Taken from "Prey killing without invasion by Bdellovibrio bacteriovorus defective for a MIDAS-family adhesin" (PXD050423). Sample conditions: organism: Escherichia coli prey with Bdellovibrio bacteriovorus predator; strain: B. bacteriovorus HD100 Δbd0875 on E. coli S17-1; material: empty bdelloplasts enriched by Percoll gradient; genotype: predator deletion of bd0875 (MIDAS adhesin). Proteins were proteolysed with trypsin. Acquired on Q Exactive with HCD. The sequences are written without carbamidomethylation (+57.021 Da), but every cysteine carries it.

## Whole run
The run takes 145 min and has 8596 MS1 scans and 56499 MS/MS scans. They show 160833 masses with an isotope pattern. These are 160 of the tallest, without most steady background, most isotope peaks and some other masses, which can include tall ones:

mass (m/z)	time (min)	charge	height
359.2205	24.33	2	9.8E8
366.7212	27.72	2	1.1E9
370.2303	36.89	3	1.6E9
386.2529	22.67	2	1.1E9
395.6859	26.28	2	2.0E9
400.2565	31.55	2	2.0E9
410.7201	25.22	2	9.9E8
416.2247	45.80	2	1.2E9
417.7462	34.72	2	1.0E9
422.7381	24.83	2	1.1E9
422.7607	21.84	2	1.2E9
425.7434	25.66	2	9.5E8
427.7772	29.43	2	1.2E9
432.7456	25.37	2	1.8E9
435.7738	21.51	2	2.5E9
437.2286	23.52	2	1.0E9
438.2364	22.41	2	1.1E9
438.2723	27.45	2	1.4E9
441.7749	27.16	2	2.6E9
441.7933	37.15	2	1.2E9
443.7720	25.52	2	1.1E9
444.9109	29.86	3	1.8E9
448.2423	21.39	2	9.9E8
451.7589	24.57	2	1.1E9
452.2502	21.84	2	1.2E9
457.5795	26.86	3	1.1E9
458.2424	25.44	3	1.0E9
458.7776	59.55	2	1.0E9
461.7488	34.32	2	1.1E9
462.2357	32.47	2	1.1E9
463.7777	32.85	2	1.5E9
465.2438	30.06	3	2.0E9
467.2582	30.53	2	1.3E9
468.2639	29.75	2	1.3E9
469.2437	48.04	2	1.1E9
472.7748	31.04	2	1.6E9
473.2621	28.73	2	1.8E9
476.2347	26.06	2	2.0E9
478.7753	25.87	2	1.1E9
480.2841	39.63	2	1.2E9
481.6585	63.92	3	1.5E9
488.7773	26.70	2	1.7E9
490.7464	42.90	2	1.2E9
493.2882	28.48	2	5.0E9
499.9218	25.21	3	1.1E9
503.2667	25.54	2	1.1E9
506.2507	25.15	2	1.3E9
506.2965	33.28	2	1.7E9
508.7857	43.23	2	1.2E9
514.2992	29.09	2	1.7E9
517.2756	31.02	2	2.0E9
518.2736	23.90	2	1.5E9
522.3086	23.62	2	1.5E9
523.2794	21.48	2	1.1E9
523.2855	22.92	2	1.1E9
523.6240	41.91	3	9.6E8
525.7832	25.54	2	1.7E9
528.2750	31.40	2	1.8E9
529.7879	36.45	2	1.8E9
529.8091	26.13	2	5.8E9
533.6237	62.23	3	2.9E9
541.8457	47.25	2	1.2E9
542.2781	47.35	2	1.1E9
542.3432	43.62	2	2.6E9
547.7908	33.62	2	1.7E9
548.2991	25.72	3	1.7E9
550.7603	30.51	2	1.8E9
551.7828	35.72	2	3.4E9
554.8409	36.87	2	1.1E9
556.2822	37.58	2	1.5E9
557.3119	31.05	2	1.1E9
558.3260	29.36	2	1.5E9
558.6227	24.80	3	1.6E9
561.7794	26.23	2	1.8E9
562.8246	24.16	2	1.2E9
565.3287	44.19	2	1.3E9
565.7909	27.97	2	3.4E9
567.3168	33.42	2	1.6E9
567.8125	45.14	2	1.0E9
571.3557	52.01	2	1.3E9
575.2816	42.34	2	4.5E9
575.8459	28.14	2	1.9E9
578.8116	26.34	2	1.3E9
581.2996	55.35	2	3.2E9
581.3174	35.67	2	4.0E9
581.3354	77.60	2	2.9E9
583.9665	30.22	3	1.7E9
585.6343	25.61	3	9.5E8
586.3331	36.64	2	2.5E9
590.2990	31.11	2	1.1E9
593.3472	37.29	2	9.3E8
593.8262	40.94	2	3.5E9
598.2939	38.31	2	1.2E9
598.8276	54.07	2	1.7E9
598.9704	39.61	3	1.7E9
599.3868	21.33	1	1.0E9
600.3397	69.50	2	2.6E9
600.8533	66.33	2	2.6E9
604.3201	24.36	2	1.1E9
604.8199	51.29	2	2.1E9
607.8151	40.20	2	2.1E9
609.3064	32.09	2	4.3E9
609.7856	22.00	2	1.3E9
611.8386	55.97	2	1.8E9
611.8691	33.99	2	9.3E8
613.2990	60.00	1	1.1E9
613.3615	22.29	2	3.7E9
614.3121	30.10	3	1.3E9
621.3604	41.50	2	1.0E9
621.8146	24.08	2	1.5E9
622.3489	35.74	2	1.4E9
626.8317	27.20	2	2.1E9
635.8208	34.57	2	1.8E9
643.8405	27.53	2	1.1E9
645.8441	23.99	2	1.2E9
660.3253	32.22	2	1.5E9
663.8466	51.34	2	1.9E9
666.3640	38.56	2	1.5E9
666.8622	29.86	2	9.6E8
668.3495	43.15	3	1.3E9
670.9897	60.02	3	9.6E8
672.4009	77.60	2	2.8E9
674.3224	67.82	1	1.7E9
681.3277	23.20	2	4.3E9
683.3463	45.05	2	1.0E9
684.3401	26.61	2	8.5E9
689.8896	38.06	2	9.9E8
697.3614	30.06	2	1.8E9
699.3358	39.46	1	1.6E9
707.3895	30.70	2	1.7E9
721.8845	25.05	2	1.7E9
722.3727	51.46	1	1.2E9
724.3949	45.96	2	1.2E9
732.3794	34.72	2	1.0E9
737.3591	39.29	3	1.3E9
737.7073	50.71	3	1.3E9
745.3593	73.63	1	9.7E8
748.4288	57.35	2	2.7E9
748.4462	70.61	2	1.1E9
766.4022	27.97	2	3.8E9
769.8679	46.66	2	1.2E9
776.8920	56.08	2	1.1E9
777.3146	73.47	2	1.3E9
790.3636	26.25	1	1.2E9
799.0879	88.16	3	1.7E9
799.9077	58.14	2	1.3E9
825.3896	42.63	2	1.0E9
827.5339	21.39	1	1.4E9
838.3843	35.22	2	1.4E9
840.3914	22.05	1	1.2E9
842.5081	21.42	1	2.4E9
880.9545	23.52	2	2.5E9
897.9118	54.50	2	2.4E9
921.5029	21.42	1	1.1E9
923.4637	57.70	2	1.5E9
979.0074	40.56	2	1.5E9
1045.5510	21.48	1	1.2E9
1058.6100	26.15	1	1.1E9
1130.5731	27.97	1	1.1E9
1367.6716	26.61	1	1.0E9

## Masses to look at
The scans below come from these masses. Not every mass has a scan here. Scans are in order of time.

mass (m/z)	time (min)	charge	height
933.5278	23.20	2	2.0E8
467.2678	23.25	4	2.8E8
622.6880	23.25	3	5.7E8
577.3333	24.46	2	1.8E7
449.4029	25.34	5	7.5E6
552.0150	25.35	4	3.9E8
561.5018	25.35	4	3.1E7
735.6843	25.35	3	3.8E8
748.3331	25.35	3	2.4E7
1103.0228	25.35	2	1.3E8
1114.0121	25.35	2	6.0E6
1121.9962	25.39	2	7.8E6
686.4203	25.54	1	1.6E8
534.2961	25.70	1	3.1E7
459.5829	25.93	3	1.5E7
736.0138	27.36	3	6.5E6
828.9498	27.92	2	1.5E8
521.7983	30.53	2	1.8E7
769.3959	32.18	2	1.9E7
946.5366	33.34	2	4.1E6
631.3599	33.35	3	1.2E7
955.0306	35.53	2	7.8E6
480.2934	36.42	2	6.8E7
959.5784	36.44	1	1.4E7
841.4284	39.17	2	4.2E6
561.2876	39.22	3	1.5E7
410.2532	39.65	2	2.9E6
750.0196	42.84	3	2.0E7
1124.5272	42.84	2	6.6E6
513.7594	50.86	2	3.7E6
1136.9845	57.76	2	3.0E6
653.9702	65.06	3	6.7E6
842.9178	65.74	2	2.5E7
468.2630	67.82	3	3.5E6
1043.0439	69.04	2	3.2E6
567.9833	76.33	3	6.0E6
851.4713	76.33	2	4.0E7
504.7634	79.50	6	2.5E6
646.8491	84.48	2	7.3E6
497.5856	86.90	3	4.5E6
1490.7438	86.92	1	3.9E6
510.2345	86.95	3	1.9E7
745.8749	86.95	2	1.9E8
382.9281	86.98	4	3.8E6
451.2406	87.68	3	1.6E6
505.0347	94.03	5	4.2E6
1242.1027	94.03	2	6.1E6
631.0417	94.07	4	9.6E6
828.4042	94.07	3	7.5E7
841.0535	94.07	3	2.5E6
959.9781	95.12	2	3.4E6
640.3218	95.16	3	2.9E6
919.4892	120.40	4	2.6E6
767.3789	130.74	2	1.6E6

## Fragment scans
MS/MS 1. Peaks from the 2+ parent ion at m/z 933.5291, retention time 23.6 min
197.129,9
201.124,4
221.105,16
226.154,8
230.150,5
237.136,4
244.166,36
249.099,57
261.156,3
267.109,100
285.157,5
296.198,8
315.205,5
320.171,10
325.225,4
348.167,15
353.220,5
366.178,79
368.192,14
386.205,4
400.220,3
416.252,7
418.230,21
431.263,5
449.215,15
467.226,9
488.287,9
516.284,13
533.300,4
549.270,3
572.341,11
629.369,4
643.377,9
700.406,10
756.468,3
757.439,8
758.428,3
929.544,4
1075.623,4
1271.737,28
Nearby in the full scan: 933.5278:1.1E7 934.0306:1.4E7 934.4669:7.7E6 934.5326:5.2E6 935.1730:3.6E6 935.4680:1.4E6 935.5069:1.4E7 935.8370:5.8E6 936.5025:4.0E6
Proposed peptides:
1. EHVTKPVVGYIAGVTAPK (confidence 99%)
Interpreted peaks: 197.129 = int PV, 201.124 = int VT, 226.154 = y2-18, 230.150 = int TK, 237.136 = int HV, 244.166 = y2, 249.099 = b2-18, 267.109 = b2, 296.198 = int PVV, 315.205 = y3, 325.225 = int KPV, 348.167 = b3-18, 353.220 = int PVVG, 366.178 = b3, 416.252 = y4, 449.215 = b4-18, 467.226 = b4, 516.284 = int PVVGY, 572.341 = y6, 629.369 = int PVVGYI, 643.377 = y7, 756.468 = y8, 1075.623 = y11, 1271.737 = y13

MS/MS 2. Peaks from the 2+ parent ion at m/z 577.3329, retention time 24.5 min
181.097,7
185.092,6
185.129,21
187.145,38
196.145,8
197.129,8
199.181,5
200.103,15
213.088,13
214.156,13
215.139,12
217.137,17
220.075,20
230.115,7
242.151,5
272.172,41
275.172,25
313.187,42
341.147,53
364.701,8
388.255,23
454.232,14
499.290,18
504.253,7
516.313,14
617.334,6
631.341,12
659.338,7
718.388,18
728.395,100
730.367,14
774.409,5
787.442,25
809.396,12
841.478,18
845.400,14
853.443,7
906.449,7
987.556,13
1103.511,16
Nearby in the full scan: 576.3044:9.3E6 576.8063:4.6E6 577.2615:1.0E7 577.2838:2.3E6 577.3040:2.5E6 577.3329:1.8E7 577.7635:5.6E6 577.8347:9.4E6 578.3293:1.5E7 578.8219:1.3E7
Proposed peptides:
1. IAQLPDQIGAK (confidence 99%)
Interpreted peaks: 185.129 = b2, 242.151 = int IGA, 275.172 = y3, 313.187 = b3, 341.147 = int PDQ, 364.701 = y7^2+, 388.255 = y4, 454.232 = int QLPD, 499.290 = y5-17, 516.313 = y5, 631.341 = y6, 728.395 = y7, 841.478 = y8

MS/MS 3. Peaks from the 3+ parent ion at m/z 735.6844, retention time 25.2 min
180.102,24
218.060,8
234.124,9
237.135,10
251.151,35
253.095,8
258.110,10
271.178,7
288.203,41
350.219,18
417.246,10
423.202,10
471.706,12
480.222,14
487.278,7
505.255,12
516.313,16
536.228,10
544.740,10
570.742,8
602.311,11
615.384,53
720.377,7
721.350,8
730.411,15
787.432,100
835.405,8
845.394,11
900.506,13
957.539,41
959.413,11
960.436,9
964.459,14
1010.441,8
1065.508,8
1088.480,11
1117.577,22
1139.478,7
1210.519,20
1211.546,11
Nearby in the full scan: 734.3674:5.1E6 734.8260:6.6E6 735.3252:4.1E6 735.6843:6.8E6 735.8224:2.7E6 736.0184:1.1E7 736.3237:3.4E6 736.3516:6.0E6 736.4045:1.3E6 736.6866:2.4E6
Proposed peptides:
1. LHVHDENNECGIGDVVEIR (confidence 99%)
Interpreted peaks: 218.060 = int CG, 237.135 = int HV, 251.151 = b2, 253.095 = int HD, 271.178 = y2-17, 288.203 = y2, 350.219 = b3, 417.246 = y3, 423.202 = b7^2+, 471.706 = b8-17^2+, 480.222 = b8^2+, 487.278 = b4, 516.313 = y4, 536.228 = b9-17^2+, 544.740 = b9^2+, 602.311 = b5, 615.384 = y5, 730.411 = y6, 787.432 = y7, 845.394 = b7, 957.539 = y9, 1088.480 = b9, 1117.577 = y10

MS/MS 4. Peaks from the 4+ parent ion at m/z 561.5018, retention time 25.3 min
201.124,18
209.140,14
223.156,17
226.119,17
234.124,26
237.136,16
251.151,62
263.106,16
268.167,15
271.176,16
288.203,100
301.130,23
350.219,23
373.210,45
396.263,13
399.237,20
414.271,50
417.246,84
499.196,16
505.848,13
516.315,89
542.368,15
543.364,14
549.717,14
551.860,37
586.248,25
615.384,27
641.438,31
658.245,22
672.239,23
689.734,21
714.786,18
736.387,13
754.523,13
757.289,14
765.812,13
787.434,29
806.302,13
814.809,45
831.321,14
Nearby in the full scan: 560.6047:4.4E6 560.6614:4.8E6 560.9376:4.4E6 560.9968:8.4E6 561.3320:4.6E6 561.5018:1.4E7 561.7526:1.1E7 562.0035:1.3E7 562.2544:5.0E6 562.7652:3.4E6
Relative to scan 3, the neutral mass is about 37.95 Da heavier. Recurring here: that scan's b2, b3, y2, y3, y4, y5 and y7. Moved by the same mass, divided by the ion's charge: scan 3's b8^2+ to 499.196.
Proposed peptides:
1. LHVHDENNECGIGDVVEIR and a calcium ion in place of two protons (+37.947 Da), position not fixed by the fragments (confidence 90%)
Interpreted peaks: 209.140 = int HV-28, 223.156 = a2, 237.136 = int HV, 251.151 = b2, 271.176 = y2-17, 288.203 = y2, 350.219 = b3, 399.237 = y3-18, 417.246 = y3, 499.196 = b8^2+, 516.315 = y4, 615.384 = y5, 672.239 = b11^2+, 757.289 = b13^2+, 787.434 = y7, 806.302 = b14-17^2+, 814.809 = b14^2+

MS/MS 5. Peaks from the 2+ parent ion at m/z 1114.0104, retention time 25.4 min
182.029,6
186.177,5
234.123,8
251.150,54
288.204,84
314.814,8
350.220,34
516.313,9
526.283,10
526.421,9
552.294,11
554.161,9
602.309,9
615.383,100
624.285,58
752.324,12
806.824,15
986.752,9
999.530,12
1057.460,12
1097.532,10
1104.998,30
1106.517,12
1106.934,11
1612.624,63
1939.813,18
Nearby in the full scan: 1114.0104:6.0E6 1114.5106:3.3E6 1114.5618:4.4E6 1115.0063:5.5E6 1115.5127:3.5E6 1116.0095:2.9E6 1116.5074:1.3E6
Proposed peptides:
1. LHVHDENNECGIGDVVEIR with a sodium ion in place of a proton (+21.982 Da); the site is not settled (confidence 40%)
2. something unlisted (confidence 60%)
Interpreted peaks: 251.150 = b2, 288.204 = y2, 350.220 = b3, 516.313 = y4, 615.383 = y5, 624.285 = b5, 806.824 = b14^2+, 1057.460 = y18^2+, 1104.998 = precursor-18^2+, 1612.624 = b14, 1939.813 = b17

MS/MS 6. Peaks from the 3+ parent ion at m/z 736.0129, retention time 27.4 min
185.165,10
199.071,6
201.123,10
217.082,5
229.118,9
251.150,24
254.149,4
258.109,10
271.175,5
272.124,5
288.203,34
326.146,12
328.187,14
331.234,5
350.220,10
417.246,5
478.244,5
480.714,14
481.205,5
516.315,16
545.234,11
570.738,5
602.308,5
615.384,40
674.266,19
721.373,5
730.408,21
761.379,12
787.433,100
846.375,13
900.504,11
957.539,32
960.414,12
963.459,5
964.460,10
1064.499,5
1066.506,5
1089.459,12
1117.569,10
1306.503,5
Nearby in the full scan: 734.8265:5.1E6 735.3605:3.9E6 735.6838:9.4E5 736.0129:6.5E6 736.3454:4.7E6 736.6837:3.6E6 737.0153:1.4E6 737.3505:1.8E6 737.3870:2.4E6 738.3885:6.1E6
Against scan 3, the neutral mass is about 0.99 Da heavier. Shared peaks include that scan's y2, y3, y4, y5, y6, y7, y9 and y10. Shifted by that mass, divided by the ion's charge: scan 3's b7 to 846.375, b8^2+ to 480.714, b9 to 1089.459, b9^2+ to 545.234.
Proposed peptides:
1. LHVHDEN[+0.9840]NECGIGDVVEIR (confidence 85%)
2. LHVHDENN[+0.9840]ECGIGDVVEIR (confidence 10%)
Interpreted peaks for the leading candidate: 201.123 = int VE-28, 229.118 = int VE, 251.150 = b2, 271.175 = y2-17, 272.124 = int GDV, 288.203 = y2, 328.187 = int VVE, 350.220 = b3, 417.246 = y3, 480.714 = b8^2+, 481.205 = int VHDE, 516.315 = y4, 545.234 = b9^2+, 602.308 = b5, 615.384 = y5, 730.408 = y6, 787.433 = y7, 846.375 = b7, 957.539 = y9, 960.414 = b8, 1089.459 = b9, 1117.569 = y10, 1306.503 = b11

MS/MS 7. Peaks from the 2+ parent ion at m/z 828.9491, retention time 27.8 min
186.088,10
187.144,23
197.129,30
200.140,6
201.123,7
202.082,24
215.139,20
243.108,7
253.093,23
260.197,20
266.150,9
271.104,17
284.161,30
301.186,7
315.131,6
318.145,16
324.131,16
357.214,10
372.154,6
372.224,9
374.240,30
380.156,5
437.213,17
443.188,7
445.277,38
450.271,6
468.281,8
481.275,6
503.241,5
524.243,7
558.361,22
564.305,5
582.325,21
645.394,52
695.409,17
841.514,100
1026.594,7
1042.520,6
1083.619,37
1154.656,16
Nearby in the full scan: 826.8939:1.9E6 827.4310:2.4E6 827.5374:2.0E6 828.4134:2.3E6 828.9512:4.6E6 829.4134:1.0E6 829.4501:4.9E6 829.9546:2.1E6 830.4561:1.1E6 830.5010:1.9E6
Proposed peptides:
1. ITSNSAGGQPVSLANLK (confidence 99%)
Interpreted peaks: 186.088 = int GQ, 187.144 = a2, 197.129 = b2-18, 201.123 = int SL, 202.082 = int SN, 215.139 = b2, 243.108 = int GGQ, 260.197 = y2, 284.161 = b3-18, 357.214 = y3-17, 374.240 = y3, 445.277 = y4, 468.281 = int PVSLA, 558.361 = y5, 582.325 = int PVSLAN, 645.394 = y6, 841.514 = y8, 1026.594 = y10, 1083.619 = y11, 1154.656 = y12

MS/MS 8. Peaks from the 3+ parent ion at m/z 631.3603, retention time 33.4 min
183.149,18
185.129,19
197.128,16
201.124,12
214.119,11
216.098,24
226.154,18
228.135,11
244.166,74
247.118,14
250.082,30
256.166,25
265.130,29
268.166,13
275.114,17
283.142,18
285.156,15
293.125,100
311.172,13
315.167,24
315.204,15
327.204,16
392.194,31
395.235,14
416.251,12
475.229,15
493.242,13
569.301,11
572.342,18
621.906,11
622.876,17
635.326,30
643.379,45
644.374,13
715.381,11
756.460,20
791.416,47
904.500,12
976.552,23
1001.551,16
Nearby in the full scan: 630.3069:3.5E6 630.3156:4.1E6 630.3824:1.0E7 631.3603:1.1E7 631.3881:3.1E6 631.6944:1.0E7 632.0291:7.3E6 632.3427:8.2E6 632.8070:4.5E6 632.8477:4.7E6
Against scan 1, this peptide measures about 26.02 Da heavier. Shared peaks include scan 1's y2, y3, y4, y6, y7 and y8. Moved by the same mass: scan 1's b2 to 293.125, b3 to 392.194, b4 to 493.242.
Proposed peptides:
1. [+26.0157]-EHVTKPVVGYIAGVTAPK (confidence 90%)
Interpreted peaks: 185.129 = int IA, 197.128 = int PV, 201.124 = int VT, 226.154 = y2-18, 228.135 = int AGV, 244.166 = y2, 256.166 = int VVG, 265.130 = a2, 275.114 = b2-18, 293.125 = b2, 311.172 = b5^2+, 315.204 = y3, 327.204 = int TKP, 392.194 = b3, 416.251 = y4, 475.229 = b4-18, 493.242 = b4, 572.342 = y6, 643.379 = y7, 756.460 = y8, 976.552 = y10

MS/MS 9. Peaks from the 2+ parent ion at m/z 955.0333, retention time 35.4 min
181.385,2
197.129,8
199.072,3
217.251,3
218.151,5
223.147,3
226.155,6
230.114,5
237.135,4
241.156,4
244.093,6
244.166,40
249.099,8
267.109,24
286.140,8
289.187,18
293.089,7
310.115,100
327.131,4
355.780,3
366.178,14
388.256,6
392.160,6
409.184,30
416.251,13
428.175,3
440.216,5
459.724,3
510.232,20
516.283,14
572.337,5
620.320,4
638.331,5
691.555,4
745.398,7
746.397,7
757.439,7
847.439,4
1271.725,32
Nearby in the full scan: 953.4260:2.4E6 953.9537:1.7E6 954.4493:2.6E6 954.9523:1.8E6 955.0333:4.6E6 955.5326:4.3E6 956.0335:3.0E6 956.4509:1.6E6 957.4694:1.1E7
Proposed peptides:
1. [+43.0058]-EHVTKPVVGYIAGVTAPK (confidence 40%)
2. something unlisted (confidence 60%)
Interpreted peaks: 197.129 = int PV, 226.155 = y2-18, 237.135 = int HV, 244.166 = y2, 310.115 = b2, 409.184 = b3, 416.251 = y4, 510.232 = b4, 516.283 = int PVVGY, 572.337 = y6, 620.320 = b5-18, 638.331 = b5

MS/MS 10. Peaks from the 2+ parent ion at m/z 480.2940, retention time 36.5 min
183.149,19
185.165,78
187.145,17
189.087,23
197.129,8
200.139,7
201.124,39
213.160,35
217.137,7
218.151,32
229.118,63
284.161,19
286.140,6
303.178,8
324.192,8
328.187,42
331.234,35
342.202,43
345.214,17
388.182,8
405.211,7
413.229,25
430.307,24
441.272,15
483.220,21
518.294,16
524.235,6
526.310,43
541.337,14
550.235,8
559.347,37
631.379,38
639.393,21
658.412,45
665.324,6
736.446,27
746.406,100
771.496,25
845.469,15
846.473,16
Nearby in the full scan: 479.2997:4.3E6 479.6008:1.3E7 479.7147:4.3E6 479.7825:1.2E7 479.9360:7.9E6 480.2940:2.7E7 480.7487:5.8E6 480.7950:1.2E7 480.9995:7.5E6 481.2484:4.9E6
Proposed peptides:
1. STLVEVLAK (confidence 99%)
Interpreted peaks: 189.087 = b2, 200.139 = y2-18, 201.124 = y2-17, 218.151 = y2, 284.161 = b3-18, 324.192 = int LVE-18, 328.187 = int VEV, 331.234 = y3, 342.202 = int LVE, 430.307 = y4, 441.272 = int LVEV, 541.337 = y5-18, 559.347 = y5, 658.412 = y6, 771.496 = y7

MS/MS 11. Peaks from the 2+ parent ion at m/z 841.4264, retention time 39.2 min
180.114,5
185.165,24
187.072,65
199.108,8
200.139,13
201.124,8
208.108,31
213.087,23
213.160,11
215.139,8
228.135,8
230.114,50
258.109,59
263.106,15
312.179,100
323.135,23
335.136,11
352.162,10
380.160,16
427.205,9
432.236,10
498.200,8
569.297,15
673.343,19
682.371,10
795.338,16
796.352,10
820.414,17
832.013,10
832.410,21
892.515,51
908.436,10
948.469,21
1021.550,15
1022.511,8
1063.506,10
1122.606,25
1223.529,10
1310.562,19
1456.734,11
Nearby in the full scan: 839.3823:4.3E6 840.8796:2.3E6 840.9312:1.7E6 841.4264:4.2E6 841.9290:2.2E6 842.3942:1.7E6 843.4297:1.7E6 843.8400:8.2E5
Proposed peptides:
1. QPNGYTEPLLHAWR (confidence 99%)
Interpreted peaks: 208.108 = b2-18, 323.135 = b3-17, 335.136 = int NGY, 380.160 = b4-17, 432.236 = y3, 569.297 = y4, 892.515 = y7, 1021.550 = y8, 1122.606 = y9, 1456.734 = y12

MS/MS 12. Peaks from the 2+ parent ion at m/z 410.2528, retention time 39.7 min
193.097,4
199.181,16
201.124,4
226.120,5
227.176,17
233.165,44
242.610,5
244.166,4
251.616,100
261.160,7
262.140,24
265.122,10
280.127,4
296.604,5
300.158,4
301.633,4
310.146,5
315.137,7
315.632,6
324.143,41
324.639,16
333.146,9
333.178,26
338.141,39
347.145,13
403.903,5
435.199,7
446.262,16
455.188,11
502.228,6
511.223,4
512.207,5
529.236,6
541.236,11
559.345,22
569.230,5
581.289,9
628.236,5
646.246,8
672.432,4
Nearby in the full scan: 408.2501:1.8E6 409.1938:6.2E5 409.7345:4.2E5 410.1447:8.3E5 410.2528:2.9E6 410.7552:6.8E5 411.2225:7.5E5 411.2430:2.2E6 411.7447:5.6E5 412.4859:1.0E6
Proposed peptides:
1. FILLADK (confidence 98%)
Interpreted peaks: 233.165 = a2, 261.160 = b2, 262.140 = y2, 300.158 = int LAD, 333.178 = y3, 446.262 = y4, 559.345 = y5, 672.432 = y6

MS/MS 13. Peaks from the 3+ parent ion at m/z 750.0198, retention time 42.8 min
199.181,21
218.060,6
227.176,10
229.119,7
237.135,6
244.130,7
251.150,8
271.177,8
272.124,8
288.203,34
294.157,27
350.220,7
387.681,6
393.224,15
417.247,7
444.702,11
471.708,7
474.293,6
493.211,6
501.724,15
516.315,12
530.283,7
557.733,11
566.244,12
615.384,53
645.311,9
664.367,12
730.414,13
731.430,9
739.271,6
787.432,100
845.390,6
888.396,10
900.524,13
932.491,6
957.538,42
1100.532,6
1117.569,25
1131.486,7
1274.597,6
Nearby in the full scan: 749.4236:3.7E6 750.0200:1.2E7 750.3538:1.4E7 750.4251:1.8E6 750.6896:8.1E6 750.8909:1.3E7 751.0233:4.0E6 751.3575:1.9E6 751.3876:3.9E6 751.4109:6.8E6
Relative to scan 3, this peptide measures about 43.01 Da heavier. The peaks in common include that scan's y2, y3, y4, y5, y6, y7, y9 and y10. Shifted by that mass: that scan's b2 to 294.157, b3 to 393.224, b4 to 530.283, b5 to 645.311, b7 to 888.396.
Proposed peptides:
1. [+43.0058]-LHVHDENNECGIGDVVEIR (confidence 90%)
Interpreted peaks: 218.060 = int CG, 229.119 = int VE, 237.135 = int HV, 271.177 = y2-17, 272.124 = int GDV, 288.203 = y2, 294.157 = b2, 387.681 = b6^2+, 393.224 = b3, 417.247 = y3, 444.702 = b7^2+, 493.211 = b8-17^2+, 501.724 = b8^2+, 516.315 = y4, 530.283 = b4, 557.733 = b9-17^2+, 566.244 = b9^2+, 615.384 = y5, 645.311 = b5, 730.414 = y6, 787.432 = y7, 888.396 = b7, 900.524 = y8, 957.538 = y9, 1117.569 = y10, 1131.486 = b9

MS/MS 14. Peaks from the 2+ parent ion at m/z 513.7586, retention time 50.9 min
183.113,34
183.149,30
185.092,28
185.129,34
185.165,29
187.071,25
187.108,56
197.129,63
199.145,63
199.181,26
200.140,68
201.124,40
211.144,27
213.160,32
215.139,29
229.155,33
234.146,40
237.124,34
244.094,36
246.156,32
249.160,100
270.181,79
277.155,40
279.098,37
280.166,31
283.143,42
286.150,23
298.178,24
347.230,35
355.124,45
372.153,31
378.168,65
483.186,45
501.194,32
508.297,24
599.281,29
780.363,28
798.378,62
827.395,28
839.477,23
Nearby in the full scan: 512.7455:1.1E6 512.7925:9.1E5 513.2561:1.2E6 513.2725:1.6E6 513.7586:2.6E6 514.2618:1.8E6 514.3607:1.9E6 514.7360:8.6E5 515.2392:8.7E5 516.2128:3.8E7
Proposed peptides:
1. EGADQPSILP (confidence 90%)
Interpreted peaks: 187.071 = b2, 211.144 = y2-18, 229.155 = y2, 355.124 = b4-18, 483.186 = b5-18, 501.194 = b5, 780.363 = b8-18, 798.378 = b8

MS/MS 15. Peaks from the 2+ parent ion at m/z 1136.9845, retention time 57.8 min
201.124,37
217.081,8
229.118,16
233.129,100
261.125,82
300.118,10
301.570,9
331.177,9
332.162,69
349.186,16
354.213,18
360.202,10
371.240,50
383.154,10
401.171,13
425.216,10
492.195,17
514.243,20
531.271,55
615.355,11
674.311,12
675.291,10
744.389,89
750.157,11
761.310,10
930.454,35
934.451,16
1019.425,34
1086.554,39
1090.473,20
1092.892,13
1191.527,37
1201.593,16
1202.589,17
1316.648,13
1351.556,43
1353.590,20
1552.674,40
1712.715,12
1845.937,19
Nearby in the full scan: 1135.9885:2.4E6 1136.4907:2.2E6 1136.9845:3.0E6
Proposed peptides:
1. DLPYACSLCTACDNVCPVR as its M+2 isotope (confidence 90%)
Interpreted peaks: 201.124 = a2, 229.118 = b2, 332.162 = int PYA, 354.213 = y3-17, 371.240 = y3, 514.243 = y4-17, 531.271 = y4, 744.389 = y6, 1090.473 = y9, 1191.527 = y10, 1351.556 = y11

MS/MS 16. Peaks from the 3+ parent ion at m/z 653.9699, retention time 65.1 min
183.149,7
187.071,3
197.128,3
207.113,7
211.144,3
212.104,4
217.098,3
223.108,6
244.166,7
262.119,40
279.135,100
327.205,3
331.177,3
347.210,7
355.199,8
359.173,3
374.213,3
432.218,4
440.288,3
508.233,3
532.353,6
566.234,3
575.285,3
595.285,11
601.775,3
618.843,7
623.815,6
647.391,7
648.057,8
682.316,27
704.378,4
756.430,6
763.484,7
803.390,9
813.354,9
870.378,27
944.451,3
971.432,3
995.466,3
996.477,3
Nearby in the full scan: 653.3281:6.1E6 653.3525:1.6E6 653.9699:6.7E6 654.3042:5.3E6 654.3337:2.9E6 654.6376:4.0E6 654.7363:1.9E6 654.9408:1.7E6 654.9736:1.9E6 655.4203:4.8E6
Proposed peptides:
1. LPSGIGYDWTGMSYQER (confidence 85%)
2. LPTGVGYDWTGMSYQER (confidence 15%)
Interpreted peaks for the leading candidate: 183.149 = a2, 211.144 = b2, 327.205 = a4, 355.199 = b4, 432.218 = y3, 575.285 = int PSGIGY, 595.285 = y4, 682.316 = y5, 803.390 = b8, 813.354 = y6, 870.378 = y7, 971.432 = y8

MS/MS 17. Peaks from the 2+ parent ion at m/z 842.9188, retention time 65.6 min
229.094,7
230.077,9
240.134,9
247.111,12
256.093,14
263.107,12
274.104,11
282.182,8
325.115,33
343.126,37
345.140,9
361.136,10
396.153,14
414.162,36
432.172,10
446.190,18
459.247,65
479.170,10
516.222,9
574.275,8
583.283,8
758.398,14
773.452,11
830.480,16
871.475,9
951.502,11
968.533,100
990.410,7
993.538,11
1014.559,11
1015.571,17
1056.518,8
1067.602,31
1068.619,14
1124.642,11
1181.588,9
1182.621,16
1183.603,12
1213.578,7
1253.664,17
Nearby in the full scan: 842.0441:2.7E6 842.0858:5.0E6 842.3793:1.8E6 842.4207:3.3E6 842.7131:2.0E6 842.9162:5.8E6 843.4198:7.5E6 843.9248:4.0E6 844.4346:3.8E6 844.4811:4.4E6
Proposed peptides:
1. [+43.0058]-ETSAADVPLAIDHFR (confidence 90%)
Interpreted peaks: 256.093 = b2-18, 274.104 = b2, 282.182 = int PLA, 343.126 = b3-18, 345.140 = int SAAD, 361.136 = b3, 414.162 = b4-18, 432.172 = b4, 459.247 = y3, 574.275 = y4, 758.398 = y6, 871.475 = y7, 951.502 = y8-17, 968.533 = y8, 1067.602 = y9, 1182.621 = y10, 1253.664 = y11

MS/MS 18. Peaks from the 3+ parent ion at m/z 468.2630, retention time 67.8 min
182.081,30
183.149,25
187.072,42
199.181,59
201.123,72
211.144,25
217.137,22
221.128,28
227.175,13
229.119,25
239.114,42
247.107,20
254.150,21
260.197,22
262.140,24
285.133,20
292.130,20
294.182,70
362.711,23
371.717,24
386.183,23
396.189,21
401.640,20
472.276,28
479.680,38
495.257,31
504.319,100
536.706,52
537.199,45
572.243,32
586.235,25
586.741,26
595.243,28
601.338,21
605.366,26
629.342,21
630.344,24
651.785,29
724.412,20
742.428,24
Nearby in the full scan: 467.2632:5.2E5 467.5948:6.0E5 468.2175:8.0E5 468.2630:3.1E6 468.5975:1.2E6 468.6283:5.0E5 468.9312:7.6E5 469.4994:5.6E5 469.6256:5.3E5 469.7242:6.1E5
Proposed peptides:
1. ADILTFHTPLFK (confidence 90%)
Interpreted peaks: 187.072 = b2, 294.182 = y2, 362.711 = y6-18^2+, 371.717 = y6^2+, 386.183 = int TFH, 504.319 = y4, 605.366 = y5, 724.412 = y6-18, 742.428 = y6

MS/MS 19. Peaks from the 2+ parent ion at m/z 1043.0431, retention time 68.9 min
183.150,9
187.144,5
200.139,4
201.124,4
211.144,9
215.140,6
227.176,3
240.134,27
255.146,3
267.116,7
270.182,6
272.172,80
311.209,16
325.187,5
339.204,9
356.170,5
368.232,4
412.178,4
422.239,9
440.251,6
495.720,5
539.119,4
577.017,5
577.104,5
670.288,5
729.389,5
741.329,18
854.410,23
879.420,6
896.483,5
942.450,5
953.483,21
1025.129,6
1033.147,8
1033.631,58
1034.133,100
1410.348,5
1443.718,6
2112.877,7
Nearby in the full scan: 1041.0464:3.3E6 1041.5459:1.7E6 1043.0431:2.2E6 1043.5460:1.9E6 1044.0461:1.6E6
Proposed peptides:
1. FHANEAAIVAQAGYPAAVTIA (confidence 90%)
Interpreted peaks: 356.170 = b3, 670.288 = b6, 741.329 = b7, 854.410 = b8, 953.483 = b9, 1443.718 = b14

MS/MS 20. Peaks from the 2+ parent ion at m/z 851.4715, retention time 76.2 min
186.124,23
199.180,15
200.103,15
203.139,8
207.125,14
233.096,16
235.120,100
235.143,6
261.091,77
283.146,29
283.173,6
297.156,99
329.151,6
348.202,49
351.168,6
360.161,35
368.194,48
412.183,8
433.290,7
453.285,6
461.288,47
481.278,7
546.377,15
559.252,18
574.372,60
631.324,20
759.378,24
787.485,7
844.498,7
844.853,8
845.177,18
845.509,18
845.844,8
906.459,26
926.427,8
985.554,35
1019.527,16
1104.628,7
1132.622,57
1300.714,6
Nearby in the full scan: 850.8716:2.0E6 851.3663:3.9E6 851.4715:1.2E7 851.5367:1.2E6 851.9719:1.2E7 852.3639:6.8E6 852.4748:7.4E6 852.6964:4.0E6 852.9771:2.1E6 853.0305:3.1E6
Proposed peptides:
1. LLPHIPADQFPAQALA (confidence 90%)
Interpreted peaks: 199.180 = a2, 203.139 = y2, 297.156 = int PAQ, 348.202 = int LPH, 368.194 = int PAQA, 412.183 = int PADQ, 461.288 = b4, 481.278 = int PAQAL, 546.377 = a5, 559.252 = int PADQF, 574.372 = b5, 631.324 = int PHIPAD, 985.554 = b9, 1104.628 = a10, 1132.622 = b10, 1300.714 = b12

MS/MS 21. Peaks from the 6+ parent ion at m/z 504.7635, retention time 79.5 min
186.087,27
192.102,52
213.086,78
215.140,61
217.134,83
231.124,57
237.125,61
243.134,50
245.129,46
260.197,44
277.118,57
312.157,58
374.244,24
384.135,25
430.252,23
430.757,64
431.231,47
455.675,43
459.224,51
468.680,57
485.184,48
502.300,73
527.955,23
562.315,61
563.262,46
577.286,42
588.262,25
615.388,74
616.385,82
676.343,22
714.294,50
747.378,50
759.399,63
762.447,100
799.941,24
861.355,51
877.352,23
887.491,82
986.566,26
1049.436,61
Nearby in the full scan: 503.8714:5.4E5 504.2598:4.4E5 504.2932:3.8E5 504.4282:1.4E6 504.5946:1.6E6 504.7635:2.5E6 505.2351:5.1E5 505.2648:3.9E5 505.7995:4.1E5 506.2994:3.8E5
Proposed peptides:
1. ATYTQTHMDFIIEAFKHVKENAANIK as its M+3 isotope (confidence 90%)
Interpreted peaks: 260.197 = y2, 374.244 = y3, 562.315 = y10^2+, 759.399 = y7, 799.941 = y14^2+, 887.491 = y8, 986.566 = y9, 1049.436 = b9

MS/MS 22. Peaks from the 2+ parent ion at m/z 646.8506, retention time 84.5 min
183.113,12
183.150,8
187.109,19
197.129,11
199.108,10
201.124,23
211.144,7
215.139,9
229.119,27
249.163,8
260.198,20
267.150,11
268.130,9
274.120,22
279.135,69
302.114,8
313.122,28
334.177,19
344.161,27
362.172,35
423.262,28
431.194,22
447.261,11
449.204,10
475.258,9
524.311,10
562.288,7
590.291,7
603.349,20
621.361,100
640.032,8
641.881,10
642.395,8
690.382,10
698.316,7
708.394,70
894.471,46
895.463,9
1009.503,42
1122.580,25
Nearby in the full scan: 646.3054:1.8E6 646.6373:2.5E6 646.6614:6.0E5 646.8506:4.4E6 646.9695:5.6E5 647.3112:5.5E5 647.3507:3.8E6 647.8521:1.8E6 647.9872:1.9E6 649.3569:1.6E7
Proposed peptides:
1. GILDWSPTYLK (confidence 99%)
Interpreted peaks: 199.108 = int PT, 201.124 = int LD-28, 229.119 = int LD, 260.198 = y2, 274.120 = int WS, 302.114 = int DW, 344.161 = int PTY-18, 362.172 = int PTY, 423.262 = y3, 449.204 = int SPTY, 475.258 = int PTYL, 524.311 = y4, 603.349 = y5-18, 621.361 = y5, 690.382 = y6-18, 708.394 = y6, 894.471 = y7, 1009.503 = y8, 1122.580 = y9

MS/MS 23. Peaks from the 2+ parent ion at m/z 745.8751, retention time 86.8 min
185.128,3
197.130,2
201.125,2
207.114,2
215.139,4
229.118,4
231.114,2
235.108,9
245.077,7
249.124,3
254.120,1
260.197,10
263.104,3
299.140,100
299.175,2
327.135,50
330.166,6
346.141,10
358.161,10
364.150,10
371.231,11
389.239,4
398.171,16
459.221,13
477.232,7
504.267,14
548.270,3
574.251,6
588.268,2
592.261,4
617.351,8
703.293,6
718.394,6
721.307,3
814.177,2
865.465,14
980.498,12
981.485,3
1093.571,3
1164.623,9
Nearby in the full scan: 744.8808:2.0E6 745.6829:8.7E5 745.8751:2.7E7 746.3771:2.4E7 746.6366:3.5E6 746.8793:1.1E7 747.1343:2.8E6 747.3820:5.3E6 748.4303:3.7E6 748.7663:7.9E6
Proposed peptides:
1. YYAIDFTLDEIK (confidence 99%)
Interpreted peaks: 185.128 = int AI, 197.130 = int TL-18, 201.125 = int ID-28, 207.114 = int YA-28, 215.139 = int TL, 229.118 = int ID, 231.114 = int FT-18, 235.108 = int YA, 245.077 = int DE, 249.124 = int FT, 260.197 = y2, 263.104 = int DF, 299.140 = a2, 327.135 = b2, 330.166 = int TLD, 346.141 = int DFT-18, 358.161 = int LDE, 364.150 = int DFT, 371.231 = y3-18, 389.239 = y3, 398.171 = b3, 477.232 = int IDFT, 504.267 = y4, 617.351 = y5, 718.394 = y6, 865.465 = y7, 980.498 = y8, 1093.571 = y9, 1164.623 = y10

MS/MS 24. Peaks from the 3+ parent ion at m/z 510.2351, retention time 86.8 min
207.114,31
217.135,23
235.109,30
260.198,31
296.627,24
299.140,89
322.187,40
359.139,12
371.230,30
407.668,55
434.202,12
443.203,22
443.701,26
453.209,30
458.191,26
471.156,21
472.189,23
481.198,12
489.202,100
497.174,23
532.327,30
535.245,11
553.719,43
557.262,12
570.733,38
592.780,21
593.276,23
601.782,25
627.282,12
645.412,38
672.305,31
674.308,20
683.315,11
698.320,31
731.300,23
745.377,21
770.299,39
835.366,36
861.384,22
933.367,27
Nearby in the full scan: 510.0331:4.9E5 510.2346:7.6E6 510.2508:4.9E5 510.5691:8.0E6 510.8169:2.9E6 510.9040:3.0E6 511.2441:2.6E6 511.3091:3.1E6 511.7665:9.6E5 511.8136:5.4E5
Proposed peptides:
1. YYAIDFTLDEIK and a calcium ion in place of two protons (+37.947 Da), position not fixed by the fragments (confidence 40%)
2. something unlisted (confidence 60%)
Interpreted peaks: 260.198 = y2, 299.140 = a2, 371.230 = y3-18, 443.203 = y7-18^2+, 443.701 = y7-17^2+, 557.262 = y9-18^2+, 592.780 = y10-18^2+, 593.276 = y10-17^2+, 601.782 = y10^2+, 674.308 = y11-18^2+, 683.315 = y11^2+

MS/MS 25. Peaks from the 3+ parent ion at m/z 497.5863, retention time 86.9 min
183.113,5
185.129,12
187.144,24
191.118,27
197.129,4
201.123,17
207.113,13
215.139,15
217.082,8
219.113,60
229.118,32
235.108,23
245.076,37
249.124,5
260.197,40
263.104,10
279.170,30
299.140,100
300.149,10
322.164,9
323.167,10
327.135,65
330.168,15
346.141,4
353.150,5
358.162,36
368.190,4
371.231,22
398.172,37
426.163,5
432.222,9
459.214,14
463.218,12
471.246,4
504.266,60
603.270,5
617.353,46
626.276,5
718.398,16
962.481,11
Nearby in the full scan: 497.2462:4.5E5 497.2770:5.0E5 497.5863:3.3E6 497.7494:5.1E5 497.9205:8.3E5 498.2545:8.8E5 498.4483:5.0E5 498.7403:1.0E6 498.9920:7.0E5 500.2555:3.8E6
The same neutral mass as scan 23, at another charge and at about the same time. The peaks in common include that scan's b2, b3, y2, y4, y5 and y6.
Proposed peptides:
1. YYAIDFTLDEIK (confidence 99%)
Interpreted peaks: 185.129 = int AI, 187.144 = int TL-28, 197.129 = int TL-18, 201.123 = int ID-28, 207.113 = int YA-28, 215.139 = int TL, 217.082 = int DE-28, 229.118 = int ID, 235.108 = int YA, 245.076 = int DE, 249.124 = int FT, 260.197 = y2, 263.104 = int DF, 299.140 = a2, 327.135 = b2, 330.168 = int TLD, 358.162 = int LDE, 371.231 = y3-18, 398.172 = b3, 463.218 = int YAID, 471.246 = int LDEI, 504.266 = y4, 617.353 = y5, 626.276 = b5, 718.398 = y6, 962.481 = y8-18

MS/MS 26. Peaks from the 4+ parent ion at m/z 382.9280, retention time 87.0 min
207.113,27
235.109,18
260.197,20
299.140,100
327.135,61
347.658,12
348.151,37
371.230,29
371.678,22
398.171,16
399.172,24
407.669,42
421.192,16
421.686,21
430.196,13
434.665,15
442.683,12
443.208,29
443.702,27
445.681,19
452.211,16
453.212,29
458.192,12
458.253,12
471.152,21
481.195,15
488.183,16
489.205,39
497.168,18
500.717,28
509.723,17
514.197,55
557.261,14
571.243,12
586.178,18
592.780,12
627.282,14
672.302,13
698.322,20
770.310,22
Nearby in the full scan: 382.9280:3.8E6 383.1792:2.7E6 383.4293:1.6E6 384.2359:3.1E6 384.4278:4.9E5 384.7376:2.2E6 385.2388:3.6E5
Proposed peptides:
1. YYAIDFTLDEIK and a calcium ion in place of two protons (+37.947 Da), position not fixed by the fragments (confidence 40%)
2. something unlisted (confidence 60%)
Interpreted peaks: 260.197 = y2, 299.140 = a2, 327.135 = b2, 371.230 = y3-18, 398.171 = b3, 443.208 = y7-18^2+, 443.702 = y7-17^2+, 452.211 = y7^2+, 500.717 = y8-18^2+, 509.723 = y8^2+, 557.261 = y9-18^2+, 592.780 = y10-18^2+

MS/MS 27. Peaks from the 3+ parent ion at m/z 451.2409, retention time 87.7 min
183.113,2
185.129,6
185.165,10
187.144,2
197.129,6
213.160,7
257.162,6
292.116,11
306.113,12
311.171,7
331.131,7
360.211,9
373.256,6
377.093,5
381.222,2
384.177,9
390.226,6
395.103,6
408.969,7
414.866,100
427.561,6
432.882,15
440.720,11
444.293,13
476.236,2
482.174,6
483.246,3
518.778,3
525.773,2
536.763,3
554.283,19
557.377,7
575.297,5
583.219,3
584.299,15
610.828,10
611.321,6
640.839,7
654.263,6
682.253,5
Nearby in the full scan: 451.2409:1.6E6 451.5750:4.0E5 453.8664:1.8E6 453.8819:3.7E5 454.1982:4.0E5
Proposed peptides:
1. ALMQEALLAVVR with a calcium ion in place of two protons (+37.947 Da) (unlocalised) (confidence 90%)
Interpreted peaks: 185.129 = b2, 257.162 = y2-17, 373.256 = y3, 427.561 = y11^3+, 444.293 = y4, 518.778 = y9^2+, 557.377 = y5, 575.297 = y10-18^2+, 584.299 = y10^2+, 640.839 = y11^2+, 654.263 = a6, 682.253 = b6

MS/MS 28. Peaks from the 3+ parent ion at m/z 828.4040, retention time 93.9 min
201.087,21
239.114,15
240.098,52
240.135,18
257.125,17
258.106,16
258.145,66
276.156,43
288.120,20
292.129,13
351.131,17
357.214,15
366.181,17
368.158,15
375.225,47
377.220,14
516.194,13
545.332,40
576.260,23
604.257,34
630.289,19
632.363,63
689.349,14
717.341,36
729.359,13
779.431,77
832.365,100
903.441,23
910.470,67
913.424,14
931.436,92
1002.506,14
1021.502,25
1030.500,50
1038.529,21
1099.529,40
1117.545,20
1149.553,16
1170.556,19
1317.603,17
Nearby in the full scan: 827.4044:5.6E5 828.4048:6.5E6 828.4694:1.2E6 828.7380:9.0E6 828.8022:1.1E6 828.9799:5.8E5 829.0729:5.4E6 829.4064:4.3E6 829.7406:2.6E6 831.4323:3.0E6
Proposed peptides:
1. AMTYHLDVVSAEQQMFSGLVEK (confidence 99%)
Interpreted peaks: 201.087 = int AE, 257.125 = int QQ, 258.145 = y2-18, 276.156 = y2, 288.120 = int SAE, 292.129 = int FSG, 357.214 = y3-18, 375.225 = y3, 545.332 = y5, 576.260 = a5, 604.257 = b5, 632.363 = y6, 689.349 = a6, 717.341 = b6, 779.431 = y7, 832.365 = b7, 903.441 = a8, 910.470 = y8, 913.424 = b8-18, 931.436 = b8, 1002.506 = a9, 1021.502 = y9-17, 1030.500 = b9, 1038.529 = y9, 1099.529 = b10-18, 1117.545 = b10, 1149.553 = y10-17, 1170.556 = b11-18, 1317.603 = b12

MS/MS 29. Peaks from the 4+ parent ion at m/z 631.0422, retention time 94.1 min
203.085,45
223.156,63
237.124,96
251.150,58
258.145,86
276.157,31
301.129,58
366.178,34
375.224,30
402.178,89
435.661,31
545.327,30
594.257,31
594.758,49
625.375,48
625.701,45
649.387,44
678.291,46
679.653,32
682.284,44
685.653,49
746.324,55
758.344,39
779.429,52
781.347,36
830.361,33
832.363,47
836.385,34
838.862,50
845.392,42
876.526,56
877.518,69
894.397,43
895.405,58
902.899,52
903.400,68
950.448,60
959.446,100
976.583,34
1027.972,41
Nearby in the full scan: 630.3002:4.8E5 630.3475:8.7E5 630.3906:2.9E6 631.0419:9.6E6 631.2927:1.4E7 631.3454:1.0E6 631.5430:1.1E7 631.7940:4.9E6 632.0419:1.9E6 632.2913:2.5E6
Relative to scan 28, the neutral mass is about 37.95 Da heavier. Shared peaks include that scan's b7, y2, y3, y5 and y7.
Proposed peptides:
1. AMTYHLDVVSAEQQMFSGLVEK, carrying a calcium ion in place of two protons (+37.947 Da) at an undetermined site (confidence 90%)
Interpreted peaks: 203.085 = b2, 223.156 = int HL-28, 251.150 = int HL, 258.145 = y2-18, 276.157 = y2, 301.129 = int YH, 366.178 = int HLD, 375.224 = y3, 402.178 = int TYH, 545.327 = y5, 678.291 = b12^2+, 685.653 = y18^3+, 746.324 = y13^2+, 779.429 = y7, 832.363 = b7, 836.385 = y15-18^2+, 845.392 = y15^2+, 894.397 = y16-17^2+, 902.899 = y16^2+, 903.400 = y16^2+ iso1, 950.448 = y17-18^2+, 959.446 = y17^2+, 1027.972 = y18^2+

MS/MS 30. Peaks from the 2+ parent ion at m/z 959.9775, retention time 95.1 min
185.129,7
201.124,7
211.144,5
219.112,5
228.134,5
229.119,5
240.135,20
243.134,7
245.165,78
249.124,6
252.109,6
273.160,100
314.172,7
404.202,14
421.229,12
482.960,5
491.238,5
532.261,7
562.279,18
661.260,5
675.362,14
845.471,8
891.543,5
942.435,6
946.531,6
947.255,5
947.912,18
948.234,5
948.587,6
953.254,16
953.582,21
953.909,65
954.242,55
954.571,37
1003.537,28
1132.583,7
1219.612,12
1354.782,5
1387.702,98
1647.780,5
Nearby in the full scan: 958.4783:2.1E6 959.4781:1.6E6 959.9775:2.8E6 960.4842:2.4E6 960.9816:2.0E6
Proposed peptides:
1. [+26.0157]-VFMQPASEGTGIIAGGAMR (confidence 85%)
2. something unlisted (confidence 15%)
Interpreted peaks: 185.129 = int IA, 245.165 = a2, 273.160 = b2, 404.202 = b3, 491.238 = y5, 532.261 = b4, 562.279 = y6, 675.362 = y7, 845.471 = y9, 1003.537 = y11, 1132.583 = y12, 1219.612 = y13, 1387.702 = y15

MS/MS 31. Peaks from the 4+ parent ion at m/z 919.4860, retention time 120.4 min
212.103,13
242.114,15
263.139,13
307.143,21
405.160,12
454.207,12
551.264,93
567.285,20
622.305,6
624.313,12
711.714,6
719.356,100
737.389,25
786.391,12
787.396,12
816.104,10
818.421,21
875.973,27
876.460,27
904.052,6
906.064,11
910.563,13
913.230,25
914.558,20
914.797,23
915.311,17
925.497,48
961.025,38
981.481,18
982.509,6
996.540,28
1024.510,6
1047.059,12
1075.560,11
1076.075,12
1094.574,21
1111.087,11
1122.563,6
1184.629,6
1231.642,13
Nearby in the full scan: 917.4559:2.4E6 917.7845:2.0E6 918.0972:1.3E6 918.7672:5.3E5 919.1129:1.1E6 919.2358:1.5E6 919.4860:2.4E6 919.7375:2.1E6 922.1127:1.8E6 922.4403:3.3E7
Proposed peptides:
1. GGTTHLGLPVFNTVREAVAATGATASVIYVPAPFCK as its M+2 isotope (confidence 99%)
Interpreted peaks: 263.139 = int YV, 307.143 = y2, 405.160 = int PFC, 454.207 = b5, 551.264 = y4, 567.285 = b6, 622.305 = y5, 624.313 = b7, 719.356 = y6, 737.389 = b8, 818.421 = y7, 875.973 = b17^2+, 925.497 = b18^2+, 961.025 = b19^2+, 981.481 = y8, 996.540 = b20^2+, 1047.059 = b21^2+, 1075.560 = b22^2+, 1094.574 = y9, 1111.087 = b23^2+, 1231.642 = b26-18^2+

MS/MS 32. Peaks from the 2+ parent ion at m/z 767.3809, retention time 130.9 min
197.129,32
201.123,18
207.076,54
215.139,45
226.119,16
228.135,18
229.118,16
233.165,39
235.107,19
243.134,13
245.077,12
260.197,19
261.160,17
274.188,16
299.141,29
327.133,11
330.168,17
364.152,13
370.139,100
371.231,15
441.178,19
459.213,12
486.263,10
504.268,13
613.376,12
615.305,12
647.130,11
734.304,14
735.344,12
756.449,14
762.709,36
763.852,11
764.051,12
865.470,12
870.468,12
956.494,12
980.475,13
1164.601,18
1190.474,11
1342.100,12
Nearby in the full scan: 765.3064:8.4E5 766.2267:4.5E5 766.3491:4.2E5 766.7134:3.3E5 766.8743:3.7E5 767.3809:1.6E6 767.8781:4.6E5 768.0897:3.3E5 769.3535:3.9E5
Against scan 25, this peptide measures about 43.01 Da heavier. Recurring here: that scan's y2 and y4. Moved by the same mass: that scan's b2 to 370.139, b3 to 441.178.
Proposed peptides:
1. [+43.0058]-YYAIDFTLDEIK (confidence 90%)
Interpreted peaks: 207.076 = b1, 260.197 = y2, 330.168 = int TLD, 364.152 = int DFT, 370.139 = b2, 371.231 = y3-18, 441.178 = b3, 486.263 = y4-18, 504.268 = y4, 865.470 = y7, 980.475 = y8, 1164.601 = y10

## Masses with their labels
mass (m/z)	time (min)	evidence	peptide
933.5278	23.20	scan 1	EHVTKPVVGYIAGVTAPK
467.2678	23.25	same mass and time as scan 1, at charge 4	EHVTKPVVGYIAGVTAPK
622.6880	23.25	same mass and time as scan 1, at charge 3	EHVTKPVVGYIAGVTAPK
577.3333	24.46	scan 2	IAQLPDQIGAK
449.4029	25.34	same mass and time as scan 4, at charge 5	LHVHDENNECGIGDVVEIR with a calcium ion in place of two protons (+37.947 Da); the site is not settled
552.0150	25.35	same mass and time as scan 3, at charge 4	LHVHDENNECGIGDVVEIR
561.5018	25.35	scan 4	LHVHDENNECGIGDVVEIR plus a calcium ion in place of two protons (+37.947 Da), site not determined
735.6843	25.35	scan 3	LHVHDENNECGIGDVVEIR
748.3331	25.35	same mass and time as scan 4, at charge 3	LHVHDENNECGIGDVVEIR with a calcium ion in place of two protons (+37.947 Da); the site is not settled
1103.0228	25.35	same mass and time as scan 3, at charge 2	LHVHDENNECGIGDVVEIR
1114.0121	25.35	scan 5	LHVHDENNECGIGDVVEIR with a sodium ion in place of a proton (+21.982 Da); the site is not settled (only a guess)
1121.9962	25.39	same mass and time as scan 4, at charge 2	LHVHDENNECGIGDVVEIR and a calcium ion in place of two protons (+37.947 Da), position not fixed by the fragments
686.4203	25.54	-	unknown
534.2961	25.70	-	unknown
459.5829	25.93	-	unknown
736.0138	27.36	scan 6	LHVHDEN[+0.9840]NECGIGDVVEIR (site uncertain)
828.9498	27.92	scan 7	ITSNSAGGQPVSLANLK
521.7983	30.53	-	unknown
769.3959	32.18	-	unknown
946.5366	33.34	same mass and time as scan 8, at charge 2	[+26.0157]-EHVTKPVVGYIAGVTAPK
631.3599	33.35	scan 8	[+26.0157]-EHVTKPVVGYIAGVTAPK
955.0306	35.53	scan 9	[+43.0058]-EHVTKPVVGYIAGVTAPK (only a guess)
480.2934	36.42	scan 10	STLVEVLAK
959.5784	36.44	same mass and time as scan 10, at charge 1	STLVEVLAK
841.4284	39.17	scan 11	QPNGYTEPLLHAWR
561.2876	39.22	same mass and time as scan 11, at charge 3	QPNGYTEPLLHAWR
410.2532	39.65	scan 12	FILLADK
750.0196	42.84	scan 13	[+43.0058]-LHVHDENNECGIGDVVEIR
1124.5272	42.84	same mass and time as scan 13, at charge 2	[+43.0058]-LHVHDENNECGIGDVVEIR
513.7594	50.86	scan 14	EGADQPSILP
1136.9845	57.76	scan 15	DLPYACSLCTACDNVCPVR as its M+2 isotope
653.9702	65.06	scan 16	LPSGIGYDWTGMSYQER
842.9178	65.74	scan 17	[+43.0058]-ETSAADVPLAIDHFR
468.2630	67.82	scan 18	ADILTFHTPLFK
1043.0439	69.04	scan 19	FHANEAAIVAQAGYPAAVTIA
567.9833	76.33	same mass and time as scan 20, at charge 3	LLPHIPADQFPAQALA
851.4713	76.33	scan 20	LLPHIPADQFPAQALA
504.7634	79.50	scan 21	ATYTQTHMDFIIEAFKHVKENAANIK as its M+3 isotope
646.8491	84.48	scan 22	GILDWSPTYLK
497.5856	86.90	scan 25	YYAIDFTLDEIK
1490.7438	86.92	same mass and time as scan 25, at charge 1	YYAIDFTLDEIK
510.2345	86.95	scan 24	YYAIDFTLDEIK plus a calcium ion in place of two protons (+37.947 Da), site not determined (only a guess)
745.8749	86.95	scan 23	YYAIDFTLDEIK
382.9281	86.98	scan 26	YYAIDFTLDEIK with a calcium ion in place of two protons (+37.947 Da); the site is not settled (only a guess)
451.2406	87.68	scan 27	ALMQEALLAVVR with a calcium ion in place of two protons (+37.947 Da) (unlocalised)
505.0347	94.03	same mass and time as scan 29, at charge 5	AMTYHLDVVSAEQQMFSGLVEK plus a calcium ion in place of two protons (+37.947 Da), site not determined
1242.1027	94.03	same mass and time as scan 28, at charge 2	AMTYHLDVVSAEQQMFSGLVEK
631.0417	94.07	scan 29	AMTYHLDVVSAEQQMFSGLVEK and a calcium ion in place of two protons (+37.947 Da), position not fixed by the fragments
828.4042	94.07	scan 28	AMTYHLDVVSAEQQMFSGLVEK
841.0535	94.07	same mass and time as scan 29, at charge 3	AMTYHLDVVSAEQQMFSGLVEK with a calcium ion in place of two protons (+37.947 Da); the site is not settled
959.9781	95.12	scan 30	[+26.0157]-VFMQPASEGTGIIAGGAMR
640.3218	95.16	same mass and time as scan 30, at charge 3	[+26.0157]-VFMQPASEGTGIIAGGAMR
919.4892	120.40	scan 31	GGTTHLGLPVFNTVREAVAATGATASVIYVPAPFCK as its M+2 isotope
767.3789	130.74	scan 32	[+43.0058]-YYAIDFTLDEIK